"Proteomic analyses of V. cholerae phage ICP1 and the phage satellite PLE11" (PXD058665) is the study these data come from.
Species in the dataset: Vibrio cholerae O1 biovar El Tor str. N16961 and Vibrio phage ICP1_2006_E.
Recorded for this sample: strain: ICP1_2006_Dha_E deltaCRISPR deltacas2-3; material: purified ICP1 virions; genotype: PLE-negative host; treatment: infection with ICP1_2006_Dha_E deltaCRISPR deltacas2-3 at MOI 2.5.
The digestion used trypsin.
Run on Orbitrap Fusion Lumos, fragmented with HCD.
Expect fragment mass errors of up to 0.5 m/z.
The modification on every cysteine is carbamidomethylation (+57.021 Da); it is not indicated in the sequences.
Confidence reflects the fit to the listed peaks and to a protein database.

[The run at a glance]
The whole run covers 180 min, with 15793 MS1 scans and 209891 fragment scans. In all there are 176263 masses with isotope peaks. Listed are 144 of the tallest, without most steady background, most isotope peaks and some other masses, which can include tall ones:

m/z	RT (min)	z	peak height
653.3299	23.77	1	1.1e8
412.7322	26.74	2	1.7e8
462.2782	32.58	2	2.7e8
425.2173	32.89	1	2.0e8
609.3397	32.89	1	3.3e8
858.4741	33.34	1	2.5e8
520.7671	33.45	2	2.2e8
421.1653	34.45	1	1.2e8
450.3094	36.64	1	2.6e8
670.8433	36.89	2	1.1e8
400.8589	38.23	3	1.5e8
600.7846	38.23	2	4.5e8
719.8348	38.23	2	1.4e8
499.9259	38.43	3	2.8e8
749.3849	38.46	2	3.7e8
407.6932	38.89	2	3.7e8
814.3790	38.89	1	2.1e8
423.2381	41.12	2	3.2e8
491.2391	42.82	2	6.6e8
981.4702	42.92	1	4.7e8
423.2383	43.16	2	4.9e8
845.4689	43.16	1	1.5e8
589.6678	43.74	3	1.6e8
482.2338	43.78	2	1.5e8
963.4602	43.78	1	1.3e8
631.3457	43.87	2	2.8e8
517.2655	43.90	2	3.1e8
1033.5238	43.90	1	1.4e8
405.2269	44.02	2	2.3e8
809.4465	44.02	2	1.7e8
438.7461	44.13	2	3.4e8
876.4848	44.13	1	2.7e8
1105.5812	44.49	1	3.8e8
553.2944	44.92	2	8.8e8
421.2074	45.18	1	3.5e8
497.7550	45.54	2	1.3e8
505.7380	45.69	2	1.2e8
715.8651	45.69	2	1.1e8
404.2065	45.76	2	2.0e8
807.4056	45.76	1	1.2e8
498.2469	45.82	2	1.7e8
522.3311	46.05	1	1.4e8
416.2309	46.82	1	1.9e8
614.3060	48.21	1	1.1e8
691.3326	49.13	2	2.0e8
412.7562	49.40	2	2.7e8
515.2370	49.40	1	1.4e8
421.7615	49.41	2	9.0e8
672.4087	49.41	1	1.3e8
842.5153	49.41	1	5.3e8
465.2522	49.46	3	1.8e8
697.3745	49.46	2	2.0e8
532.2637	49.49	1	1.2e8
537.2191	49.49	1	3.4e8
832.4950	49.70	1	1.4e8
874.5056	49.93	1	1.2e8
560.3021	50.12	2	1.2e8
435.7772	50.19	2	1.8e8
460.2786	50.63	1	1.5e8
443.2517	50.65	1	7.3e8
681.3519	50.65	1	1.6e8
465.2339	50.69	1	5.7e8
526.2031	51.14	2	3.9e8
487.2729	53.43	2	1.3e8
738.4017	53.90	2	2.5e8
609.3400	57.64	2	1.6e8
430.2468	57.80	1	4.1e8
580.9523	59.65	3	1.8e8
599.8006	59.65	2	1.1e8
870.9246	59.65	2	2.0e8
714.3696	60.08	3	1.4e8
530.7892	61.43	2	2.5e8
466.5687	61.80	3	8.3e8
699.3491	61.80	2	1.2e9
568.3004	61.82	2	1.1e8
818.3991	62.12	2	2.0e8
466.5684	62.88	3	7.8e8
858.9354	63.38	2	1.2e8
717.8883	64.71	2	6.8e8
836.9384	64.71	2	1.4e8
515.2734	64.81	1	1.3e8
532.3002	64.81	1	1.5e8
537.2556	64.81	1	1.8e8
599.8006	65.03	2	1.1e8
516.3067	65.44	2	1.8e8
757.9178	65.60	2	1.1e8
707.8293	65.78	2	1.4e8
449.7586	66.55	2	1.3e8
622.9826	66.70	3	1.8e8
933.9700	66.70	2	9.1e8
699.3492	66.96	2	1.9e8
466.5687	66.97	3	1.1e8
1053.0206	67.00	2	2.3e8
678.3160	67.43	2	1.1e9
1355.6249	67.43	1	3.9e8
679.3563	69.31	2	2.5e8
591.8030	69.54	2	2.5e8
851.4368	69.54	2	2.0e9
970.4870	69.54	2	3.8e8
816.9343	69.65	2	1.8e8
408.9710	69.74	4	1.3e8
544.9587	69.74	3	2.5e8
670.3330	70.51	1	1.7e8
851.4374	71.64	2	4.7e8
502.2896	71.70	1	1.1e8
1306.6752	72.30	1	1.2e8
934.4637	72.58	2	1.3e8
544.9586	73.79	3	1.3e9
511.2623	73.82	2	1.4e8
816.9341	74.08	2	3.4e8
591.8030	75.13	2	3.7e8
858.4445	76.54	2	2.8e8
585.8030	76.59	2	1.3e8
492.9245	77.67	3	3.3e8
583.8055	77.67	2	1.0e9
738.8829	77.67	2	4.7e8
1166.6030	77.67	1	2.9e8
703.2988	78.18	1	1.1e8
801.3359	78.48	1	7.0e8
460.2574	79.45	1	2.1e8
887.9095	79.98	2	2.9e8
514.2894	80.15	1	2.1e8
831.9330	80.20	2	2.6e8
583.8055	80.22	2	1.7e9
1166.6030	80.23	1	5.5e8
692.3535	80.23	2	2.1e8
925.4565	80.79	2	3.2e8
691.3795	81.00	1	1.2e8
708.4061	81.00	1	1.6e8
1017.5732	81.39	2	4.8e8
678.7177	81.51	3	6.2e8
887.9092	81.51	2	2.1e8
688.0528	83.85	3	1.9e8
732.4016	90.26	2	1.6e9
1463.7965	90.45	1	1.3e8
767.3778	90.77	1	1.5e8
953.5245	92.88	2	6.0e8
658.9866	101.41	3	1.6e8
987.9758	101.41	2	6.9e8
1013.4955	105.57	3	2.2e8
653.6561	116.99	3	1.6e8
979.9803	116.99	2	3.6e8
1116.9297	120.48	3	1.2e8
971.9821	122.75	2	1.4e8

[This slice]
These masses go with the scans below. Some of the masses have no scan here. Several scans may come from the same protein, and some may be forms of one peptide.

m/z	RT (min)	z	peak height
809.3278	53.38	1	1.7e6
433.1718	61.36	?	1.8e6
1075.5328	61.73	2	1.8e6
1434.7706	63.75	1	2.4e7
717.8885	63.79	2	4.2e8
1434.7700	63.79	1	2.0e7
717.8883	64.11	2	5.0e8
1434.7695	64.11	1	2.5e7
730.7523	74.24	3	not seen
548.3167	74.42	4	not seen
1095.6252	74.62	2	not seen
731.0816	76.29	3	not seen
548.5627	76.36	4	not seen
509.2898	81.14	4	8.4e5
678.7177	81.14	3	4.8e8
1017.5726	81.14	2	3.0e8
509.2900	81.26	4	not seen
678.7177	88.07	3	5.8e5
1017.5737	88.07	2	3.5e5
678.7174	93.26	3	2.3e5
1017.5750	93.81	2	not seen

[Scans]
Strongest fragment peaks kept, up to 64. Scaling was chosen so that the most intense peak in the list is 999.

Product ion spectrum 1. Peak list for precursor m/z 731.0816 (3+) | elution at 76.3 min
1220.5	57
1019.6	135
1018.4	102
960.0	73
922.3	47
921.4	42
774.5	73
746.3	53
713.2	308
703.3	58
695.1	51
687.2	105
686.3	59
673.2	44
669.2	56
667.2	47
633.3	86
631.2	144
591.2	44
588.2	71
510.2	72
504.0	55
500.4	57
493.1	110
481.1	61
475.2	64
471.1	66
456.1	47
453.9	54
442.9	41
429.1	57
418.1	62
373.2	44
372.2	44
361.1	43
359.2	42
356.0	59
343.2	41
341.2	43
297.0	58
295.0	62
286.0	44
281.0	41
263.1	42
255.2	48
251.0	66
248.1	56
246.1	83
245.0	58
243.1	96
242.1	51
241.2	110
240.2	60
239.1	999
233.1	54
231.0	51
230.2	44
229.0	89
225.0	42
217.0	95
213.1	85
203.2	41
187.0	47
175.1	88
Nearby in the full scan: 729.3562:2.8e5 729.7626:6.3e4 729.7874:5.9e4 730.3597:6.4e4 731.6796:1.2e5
Top candidate: KTGAINTTTAVN(deam)PFSVLATKR
Reliability: 30%
Other candidates: KTGAIN(deam)TTTAVNPFSVLATKR - 5%; something unlisted - 65%
Positional isomers that this scan does not fully resolve.
Source protein: Putative major head protein (ORF122, F1D1E5, Vibrio phage ICP1), if the peptide is right
Assignments under the best match: 687.2 y6, 1018.4 y9, 175.1 y1, 213.1 b2-NH3, 774.5 y7, 588.2 y5, 471.1 b5, 475.2 y4, 686.3 b7, 921.4 y8

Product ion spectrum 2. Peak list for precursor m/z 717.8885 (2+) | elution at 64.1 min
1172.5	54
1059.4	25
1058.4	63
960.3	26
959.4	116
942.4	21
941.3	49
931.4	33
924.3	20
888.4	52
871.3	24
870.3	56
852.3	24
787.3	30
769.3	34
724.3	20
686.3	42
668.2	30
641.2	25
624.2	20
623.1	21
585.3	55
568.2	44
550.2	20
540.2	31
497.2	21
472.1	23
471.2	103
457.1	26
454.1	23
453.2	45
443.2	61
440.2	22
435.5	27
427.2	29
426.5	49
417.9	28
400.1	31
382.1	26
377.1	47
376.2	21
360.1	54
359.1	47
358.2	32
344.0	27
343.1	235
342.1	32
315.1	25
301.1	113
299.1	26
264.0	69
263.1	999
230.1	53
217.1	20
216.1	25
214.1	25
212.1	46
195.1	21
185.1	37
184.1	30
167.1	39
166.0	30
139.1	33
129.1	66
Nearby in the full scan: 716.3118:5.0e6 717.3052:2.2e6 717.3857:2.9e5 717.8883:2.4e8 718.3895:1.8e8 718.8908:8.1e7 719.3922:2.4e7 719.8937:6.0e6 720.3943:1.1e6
Top candidate: KTGAINTTTAVNPF
Reliability: 99%
Source protein: Putative major head protein (ORF122, F1D1E5, Vibrio phage ICP1)
Assignments: 263.1 y2, 959.4 b10, 471.2 b5, 1058.4 b11, 443.2 a5, 870.3 b9-H2O, 585.3 b6, 1172.5 b12, 360.1 y3-NH3, 230.1 b2, 888.4 b9, 941.3 b10-H2O, 359.1 y3-H2O, 377.1 y3, 212.1 b2-H2O, 453.2 b5-H2O, 568.2 b6-NH3, 686.3 b7, 769.3 b8-H2O, 931.4 a10, 358.2 b4, 668.2 b7-H2O, 787.3 b8, 166.0 y1, 960.3 b10 isotope, 472.1 b5 isotope

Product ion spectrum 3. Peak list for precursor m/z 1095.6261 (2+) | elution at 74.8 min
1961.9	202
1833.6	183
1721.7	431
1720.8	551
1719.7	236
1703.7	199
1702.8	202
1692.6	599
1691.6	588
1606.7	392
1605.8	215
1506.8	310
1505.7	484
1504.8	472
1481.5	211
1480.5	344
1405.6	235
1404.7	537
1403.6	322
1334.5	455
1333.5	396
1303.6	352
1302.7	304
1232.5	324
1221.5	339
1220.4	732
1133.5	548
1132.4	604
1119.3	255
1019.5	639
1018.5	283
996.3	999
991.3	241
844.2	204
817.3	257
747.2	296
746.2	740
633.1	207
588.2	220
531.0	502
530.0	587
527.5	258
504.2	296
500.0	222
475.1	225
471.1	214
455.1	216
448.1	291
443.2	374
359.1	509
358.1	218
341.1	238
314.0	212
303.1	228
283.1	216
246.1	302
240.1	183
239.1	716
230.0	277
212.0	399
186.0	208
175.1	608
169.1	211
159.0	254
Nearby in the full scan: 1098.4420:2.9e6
Compared with scan 2, the neutral mass is about 755.48 Da heavier. Shared peaks include scan 2's b2, b4 and b5. Moved by the same mass: scan 2's y2 to 1018.5 (y9 here), y3 to 1132.4 (y10 here).
Top candidate: KTGAINTTTAVNPFSVLATKR
Reliability: 99%
Source protein: Putative major head protein (ORF122, F1D1E5, Vibrio phage ICP1)
Assignments: 175.1 y1, 1132.4 y10, 530.0 b11^2+, 1133.5 y10 isotope, 1505.7 y14 isotope, 1504.8 y14, 212.0 b2-H2O, 443.2 a5, 1403.6 y13, 1302.7 y12, 1018.5 y9, 230.0 b2, 341.1 b4-NH3, 1719.7 y16, 303.1 y2, 475.1 y4, 588.2 y5, 358.1 b4, 1605.8 y15, 471.1 b5, 1702.8 y16-NH3, 1703.7 y16-NH3 isotope

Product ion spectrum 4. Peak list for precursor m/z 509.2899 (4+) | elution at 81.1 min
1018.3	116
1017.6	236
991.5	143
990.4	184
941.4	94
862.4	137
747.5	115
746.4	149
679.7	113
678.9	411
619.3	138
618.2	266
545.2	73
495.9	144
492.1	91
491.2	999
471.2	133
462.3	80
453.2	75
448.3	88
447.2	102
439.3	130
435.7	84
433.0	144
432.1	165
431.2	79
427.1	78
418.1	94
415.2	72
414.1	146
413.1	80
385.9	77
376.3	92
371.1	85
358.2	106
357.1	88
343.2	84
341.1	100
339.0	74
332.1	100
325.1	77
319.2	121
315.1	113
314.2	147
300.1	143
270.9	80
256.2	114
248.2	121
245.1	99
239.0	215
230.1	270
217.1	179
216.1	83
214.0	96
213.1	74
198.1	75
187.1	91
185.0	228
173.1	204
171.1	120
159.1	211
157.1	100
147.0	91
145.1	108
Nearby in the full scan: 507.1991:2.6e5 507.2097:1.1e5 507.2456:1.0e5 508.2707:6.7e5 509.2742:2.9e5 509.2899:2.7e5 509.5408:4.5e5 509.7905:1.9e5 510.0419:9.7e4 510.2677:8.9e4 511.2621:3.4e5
Against scan 3, the neutral mass is about 156.11 Da lighter. Shared peaks include scan 3's b2, b4 and b5. Shifted by that mass: that scan's y2 to 147.0 (y1 here), y4 to 319.2 (y3 here), y5 to 432.1 (y4 here), y9 to 862.4 (y8 here).
Top candidate: KTGAINTTTAVNPFSVLATK
Reliability: 90%
Source protein: Putative major head protein (ORF122, F1D1E5, Vibrio phage ICP1)
Assignments: 230.1 b2, 618.2 y6, 432.1 y4, 619.3 y6 isotope, 862.4 y8, 471.2 b5, 248.2 y2, 319.2 y3, 358.2 b4, 941.4 b10-H2O, 147.0 y1, 453.2 b5-H2O, 213.1 b2-NH3

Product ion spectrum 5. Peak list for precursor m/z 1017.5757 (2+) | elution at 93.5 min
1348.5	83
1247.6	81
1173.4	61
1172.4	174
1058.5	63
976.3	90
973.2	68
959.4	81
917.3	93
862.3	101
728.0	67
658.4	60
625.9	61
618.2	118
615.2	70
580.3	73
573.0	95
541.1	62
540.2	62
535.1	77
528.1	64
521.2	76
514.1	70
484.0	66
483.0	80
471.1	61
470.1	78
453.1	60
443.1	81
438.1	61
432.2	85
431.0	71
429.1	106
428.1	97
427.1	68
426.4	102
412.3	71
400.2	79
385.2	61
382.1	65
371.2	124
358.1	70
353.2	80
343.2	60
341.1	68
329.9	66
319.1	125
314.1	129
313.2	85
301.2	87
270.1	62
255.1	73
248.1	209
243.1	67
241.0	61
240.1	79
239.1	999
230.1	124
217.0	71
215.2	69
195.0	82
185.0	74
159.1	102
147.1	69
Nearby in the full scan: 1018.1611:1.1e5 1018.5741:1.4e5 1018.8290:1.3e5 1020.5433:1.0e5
The same neutral mass as scan 4, at another charge, but 12 min later. Recurring here: that scan's b2, b4, y1, y2, y3, y4, y6 and y8.
Top candidate: KTGAINTTTAVNPFSVLATK
Reliability: 99%
Source protein: Putative major head protein (ORF122, F1D1E5, Vibrio phage ICP1)
Assignments: 248.1 y2, 1172.4 b12, 319.1 y3, 230.1 b2, 618.2 y6, 862.3 y8, 976.3 y9, 432.2 y4, 1348.5 y13, 443.1 a5, 959.4 b10, 1247.6 y12, 514.1 y5-NH3, 358.1 b4, 147.1 y1, 341.1 b4-NH3, 270.1 b3-NH3, 1173.4 b12 isotope, 453.1 b5-H2O, 658.4 a7

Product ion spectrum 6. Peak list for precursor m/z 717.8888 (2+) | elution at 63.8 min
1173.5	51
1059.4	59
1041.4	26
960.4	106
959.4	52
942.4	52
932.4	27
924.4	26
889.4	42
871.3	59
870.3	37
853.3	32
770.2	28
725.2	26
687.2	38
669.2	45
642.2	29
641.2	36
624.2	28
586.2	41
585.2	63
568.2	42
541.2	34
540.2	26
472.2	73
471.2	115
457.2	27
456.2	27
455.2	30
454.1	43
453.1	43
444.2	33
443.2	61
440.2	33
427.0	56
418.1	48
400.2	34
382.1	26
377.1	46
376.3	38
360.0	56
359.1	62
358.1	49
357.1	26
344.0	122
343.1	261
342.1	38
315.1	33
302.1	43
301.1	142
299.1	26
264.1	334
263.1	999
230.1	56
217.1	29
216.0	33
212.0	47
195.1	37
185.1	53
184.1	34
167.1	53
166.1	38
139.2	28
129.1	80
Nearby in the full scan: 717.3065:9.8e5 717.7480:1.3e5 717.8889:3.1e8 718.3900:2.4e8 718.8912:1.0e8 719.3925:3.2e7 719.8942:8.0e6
Same precursor as scan 2 and at about the same time. Shared peaks include that scan's b2, b4, b5, b6, b10, y1, y2 and y3.
Top candidate: KTGAINTTTAVNPF
Reliability: 99%
Source protein: Putative major head protein (ORF122, F1D1E5, Vibrio phage ICP1)
Assignments: 263.1 y2, 471.2 b5, 585.2 b6, 359.1 y3-H2O, 443.2 a5, 871.3 b9-NH3, 1059.4 y10-H2O, 230.1 b2, 959.4 b10, 942.4 b10-NH3, 358.1 b4, 212.0 b2-H2O, 377.1 y3, 669.2 b7-NH3, 453.1 b5-H2O, 568.2 b6-NH3, 166.1 y1, 770.2 b8-NH3, 1041.4 b11-NH3

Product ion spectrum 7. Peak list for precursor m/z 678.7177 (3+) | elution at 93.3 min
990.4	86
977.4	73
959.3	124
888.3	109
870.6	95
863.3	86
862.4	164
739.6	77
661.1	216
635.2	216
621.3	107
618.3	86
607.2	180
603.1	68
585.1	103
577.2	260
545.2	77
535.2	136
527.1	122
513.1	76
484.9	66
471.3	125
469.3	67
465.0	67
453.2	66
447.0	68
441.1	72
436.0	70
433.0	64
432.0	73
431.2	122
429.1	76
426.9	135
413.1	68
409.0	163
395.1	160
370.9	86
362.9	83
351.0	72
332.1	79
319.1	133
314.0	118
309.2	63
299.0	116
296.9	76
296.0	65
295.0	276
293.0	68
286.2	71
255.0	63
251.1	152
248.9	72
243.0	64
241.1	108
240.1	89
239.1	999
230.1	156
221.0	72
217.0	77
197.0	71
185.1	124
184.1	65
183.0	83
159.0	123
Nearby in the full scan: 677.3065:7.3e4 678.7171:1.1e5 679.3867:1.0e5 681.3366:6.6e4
The same neutral mass as scan 4, at another charge, but 12 min later. Recurring here: scan 4's b2, y3, y6 and y8.
Top candidate: KTGAINTTTAVNPFSVLATK
Reliability: 99%
Source protein: Putative major head protein (ORF122, F1D1E5, Vibrio phage ICP1)
Assignments: 635.2 b13^2+, 862.4 y8, 230.1 b2, 319.1 y3, 471.3 b5 or b10-H2O^2+, 888.3 b9, 618.3 y6, 863.3 y8 isotope, 453.2 b5-H2O

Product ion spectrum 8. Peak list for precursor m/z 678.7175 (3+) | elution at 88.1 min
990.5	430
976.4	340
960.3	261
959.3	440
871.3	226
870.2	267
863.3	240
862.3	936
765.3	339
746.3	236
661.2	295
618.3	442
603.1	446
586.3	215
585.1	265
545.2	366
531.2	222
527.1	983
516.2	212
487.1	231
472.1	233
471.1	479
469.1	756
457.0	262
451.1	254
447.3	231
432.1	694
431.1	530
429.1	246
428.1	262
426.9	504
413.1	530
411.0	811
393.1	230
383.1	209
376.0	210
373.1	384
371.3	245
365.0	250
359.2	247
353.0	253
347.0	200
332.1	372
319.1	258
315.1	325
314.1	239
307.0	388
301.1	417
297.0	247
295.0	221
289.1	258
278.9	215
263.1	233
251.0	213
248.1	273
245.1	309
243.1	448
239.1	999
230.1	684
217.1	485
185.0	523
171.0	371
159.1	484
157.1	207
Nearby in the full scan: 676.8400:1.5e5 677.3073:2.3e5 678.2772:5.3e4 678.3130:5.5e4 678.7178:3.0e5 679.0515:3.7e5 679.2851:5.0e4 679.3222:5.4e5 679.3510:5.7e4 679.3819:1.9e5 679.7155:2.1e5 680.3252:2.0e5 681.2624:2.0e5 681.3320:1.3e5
The same neutral mass as scan 4, in a different charge state, but 7 min later. Recurring here: scan 4's b2, b5, y2, y3, y4, y6 and y8.
Top candidate: KTGAINTTTAVNPFSVLATK
Reliability: 99%
Source protein: Putative major head protein (ORF122, F1D1E5, Vibrio phage ICP1)
Assignments: 862.3 y8, 432.1 y4, 230.1 b2, 471.1 b5, 618.3 y6, 959.3 b10, 976.4 y9, 765.3 y7, 248.1 y2, 585.1 b6, 960.3 b10 isotope, 319.1 y3, 863.3 y8 isotope, 531.2 y5, 383.1 y7^2+

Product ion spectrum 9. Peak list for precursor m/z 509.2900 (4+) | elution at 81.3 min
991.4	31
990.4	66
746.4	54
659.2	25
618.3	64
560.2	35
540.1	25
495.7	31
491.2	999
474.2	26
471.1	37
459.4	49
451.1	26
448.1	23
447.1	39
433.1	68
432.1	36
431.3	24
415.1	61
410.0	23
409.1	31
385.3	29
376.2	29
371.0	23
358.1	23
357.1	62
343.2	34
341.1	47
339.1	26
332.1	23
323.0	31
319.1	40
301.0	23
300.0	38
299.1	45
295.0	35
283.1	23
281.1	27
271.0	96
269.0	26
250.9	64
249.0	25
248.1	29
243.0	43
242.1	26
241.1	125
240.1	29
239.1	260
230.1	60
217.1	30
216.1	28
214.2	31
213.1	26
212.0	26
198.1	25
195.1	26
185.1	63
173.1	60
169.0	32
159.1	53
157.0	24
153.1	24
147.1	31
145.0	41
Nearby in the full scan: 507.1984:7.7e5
Top candidate: not identified

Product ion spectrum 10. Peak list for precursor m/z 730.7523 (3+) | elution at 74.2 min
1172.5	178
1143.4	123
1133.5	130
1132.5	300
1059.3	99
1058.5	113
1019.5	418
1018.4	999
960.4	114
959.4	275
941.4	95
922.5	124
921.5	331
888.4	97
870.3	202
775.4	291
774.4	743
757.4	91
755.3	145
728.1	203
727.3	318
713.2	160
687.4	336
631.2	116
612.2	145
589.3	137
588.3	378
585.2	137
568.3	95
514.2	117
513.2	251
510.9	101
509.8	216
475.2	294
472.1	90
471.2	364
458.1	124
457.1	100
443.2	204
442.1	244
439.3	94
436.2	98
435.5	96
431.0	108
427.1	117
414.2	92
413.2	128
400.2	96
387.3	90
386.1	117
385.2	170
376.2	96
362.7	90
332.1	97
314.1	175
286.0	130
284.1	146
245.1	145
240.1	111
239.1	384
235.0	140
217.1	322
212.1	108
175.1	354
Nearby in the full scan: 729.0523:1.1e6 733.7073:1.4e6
Same neutral mass as scan 3, in a different charge state. The peaks in common include that scan's b5, y1, y4, y5, y9 and y10.
Top candidate: KTGAINTTTAVNPFSVLATKR
Reliability: 99%
Source protein: Putative major head protein (ORF122, F1D1E5, Vibrio phage ICP1)
Assignments: 1018.4 y9, 774.4 y7, 1019.5 y9 isotope, 588.3 y5, 471.2 b5, 175.1 y1, 687.4 y6, 921.5 y8, 1132.5 y10, 475.2 y4, 775.4 y7 isotope, 959.4 b10, 509.8 y9^2+, 1172.5 b12, 585.2 b6, 589.3 y5 isotope, 1133.5 y10 isotope, 922.5 y8 isotope, 960.4 b10 isotope, 1058.5 b11, 212.1 b2-H2O, 888.4 b9, 941.4 b10-H2O, 757.4 y7-NH3, 472.1 b5 isotope

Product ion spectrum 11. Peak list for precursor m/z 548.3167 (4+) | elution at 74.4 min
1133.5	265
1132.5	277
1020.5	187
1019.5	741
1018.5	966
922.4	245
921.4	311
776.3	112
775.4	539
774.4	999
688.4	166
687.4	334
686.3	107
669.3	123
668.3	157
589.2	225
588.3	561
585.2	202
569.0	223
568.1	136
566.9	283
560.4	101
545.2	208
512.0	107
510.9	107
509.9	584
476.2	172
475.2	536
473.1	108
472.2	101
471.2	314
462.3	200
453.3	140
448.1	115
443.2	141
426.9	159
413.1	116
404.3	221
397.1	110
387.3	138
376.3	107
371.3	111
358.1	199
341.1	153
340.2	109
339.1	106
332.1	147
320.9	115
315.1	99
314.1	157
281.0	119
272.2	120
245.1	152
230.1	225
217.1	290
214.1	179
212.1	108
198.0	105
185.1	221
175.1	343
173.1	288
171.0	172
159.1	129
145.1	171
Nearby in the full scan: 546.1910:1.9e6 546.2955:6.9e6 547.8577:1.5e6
Same neutral mass as scan 3, in a different charge state and at about the same time. Shared peaks include that scan's b2, b4, b5, y1, y4, y5, y9 and y10.
Top candidate: KTGAINTTTAVNPFSVLATKR
Reliability: 99%
Source protein: Putative major head protein (ORF122, F1D1E5, Vibrio phage ICP1)
Assignments: 774.4 y7, 1018.5 y9, 1019.5 y9 isotope, 509.9 y9^2+, 588.3 y5, 775.4 y7 isotope, 475.2 y4, 175.1 y1, 687.4 y6, 471.2 b5, 921.4 y8, 566.9 y10^2+, 1132.5 y10, 230.1 b2, 589.2 y5 isotope, 404.3 y3, 585.2 b6, 358.1 b4, 476.2 y4 isotope, 688.4 y6 isotope, 668.3 b7-H2O, 341.1 b4-NH3, 443.2 a5, 212.1 b2-H2O, 686.3 b7, 472.2 b5 isotope

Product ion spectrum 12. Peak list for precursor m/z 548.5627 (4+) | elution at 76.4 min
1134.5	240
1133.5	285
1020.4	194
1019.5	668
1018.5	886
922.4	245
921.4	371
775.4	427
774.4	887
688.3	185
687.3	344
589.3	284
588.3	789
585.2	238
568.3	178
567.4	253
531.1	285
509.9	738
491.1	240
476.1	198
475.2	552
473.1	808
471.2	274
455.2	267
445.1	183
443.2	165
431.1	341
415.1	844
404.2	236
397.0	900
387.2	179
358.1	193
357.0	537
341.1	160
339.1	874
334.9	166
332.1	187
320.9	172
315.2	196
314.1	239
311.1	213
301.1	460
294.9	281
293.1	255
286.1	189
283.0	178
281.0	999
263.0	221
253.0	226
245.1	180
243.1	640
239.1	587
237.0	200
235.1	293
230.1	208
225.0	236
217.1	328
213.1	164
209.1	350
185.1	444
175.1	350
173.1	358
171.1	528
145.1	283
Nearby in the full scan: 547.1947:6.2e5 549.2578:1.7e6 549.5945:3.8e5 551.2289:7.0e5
Relative to scan 11, this peptide measures about 0.98 Da heavier. The peaks in common include scan 11's y4, y5, y6, y7, y8, y9, y9^2+ and y10^2+.
Top candidate: KTGAINTTTAVN(deam)PFSVLATKR
Reliability: 95%
Source protein: Putative major head protein (ORF122, F1D1E5, Vibrio phage ICP1)
Assignments: 774.4 y7, 1018.5 y9, 588.3 y5, 509.9 y9^2+, 1019.5 y9 isotope, 475.2 y4, 775.4 y7 isotope, 921.4 y8, 175.1 y1, 687.3 y6, 1133.5 y10, 589.3 y5 isotope, 294.9 y5^2+, 471.2 b5, 293.1 b6^2+, 567.4 y10^2+, 922.4 y8 isotope, 1134.5 y10 isotope, 585.2 b6, 404.2 y3, 230.1 b2, 476.1 y4 isotope, 286.1 y2-NH3, 688.3 y6 isotope, 387.2 y3-NH3, 443.2 a5, 213.1 b2-NH3, 341.1 b4-NH3

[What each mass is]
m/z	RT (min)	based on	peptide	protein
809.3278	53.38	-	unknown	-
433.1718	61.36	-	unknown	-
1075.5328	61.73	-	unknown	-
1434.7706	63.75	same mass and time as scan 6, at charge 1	KTGAINTTTAVNPF	ORF122
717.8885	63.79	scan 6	KTGAINTTTAVNPF	ORF122
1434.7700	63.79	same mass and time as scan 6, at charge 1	KTGAINTTTAVNPF	ORF122
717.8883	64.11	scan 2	KTGAINTTTAVNPF	ORF122
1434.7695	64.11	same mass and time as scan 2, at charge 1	KTGAINTTTAVNPF	ORF122
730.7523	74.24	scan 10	KTGAINTTTAVNPFSVLATKR	ORF122
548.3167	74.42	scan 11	KTGAINTTTAVNPFSVLATKR	ORF122
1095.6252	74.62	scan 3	KTGAINTTTAVNPFSVLATKR	ORF122
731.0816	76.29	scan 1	KTGAINTTTAVN(deam)PFSVLATKR (only a guess)	ORF122, if the peptide is right
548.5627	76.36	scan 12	KTGAINTTTAVN(deam)PFSVLATKR	ORF122
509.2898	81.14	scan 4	KTGAINTTTAVNPFSVLATK	ORF122
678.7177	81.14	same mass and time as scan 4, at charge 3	KTGAINTTTAVNPFSVLATK	ORF122
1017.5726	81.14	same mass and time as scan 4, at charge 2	KTGAINTTTAVNPFSVLATK	ORF122
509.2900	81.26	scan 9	unknown	-
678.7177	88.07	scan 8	KTGAINTTTAVNPFSVLATK	ORF122
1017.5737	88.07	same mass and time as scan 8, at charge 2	KTGAINTTTAVNPFSVLATK	ORF122
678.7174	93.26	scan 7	KTGAINTTTAVNPFSVLATK	ORF122
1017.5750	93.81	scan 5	KTGAINTTTAVNPFSVLATK	ORF122

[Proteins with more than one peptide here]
- Scans 2, 3, 4, 5, 6, 7, 8, 10, 11 and 12: 3 peptides of Putative major head protein (ORF122, F1D1E5, Vibrio phage ICP1). These scans cover residues 168-188 of its 339 residues. Scan 1 may belong here too.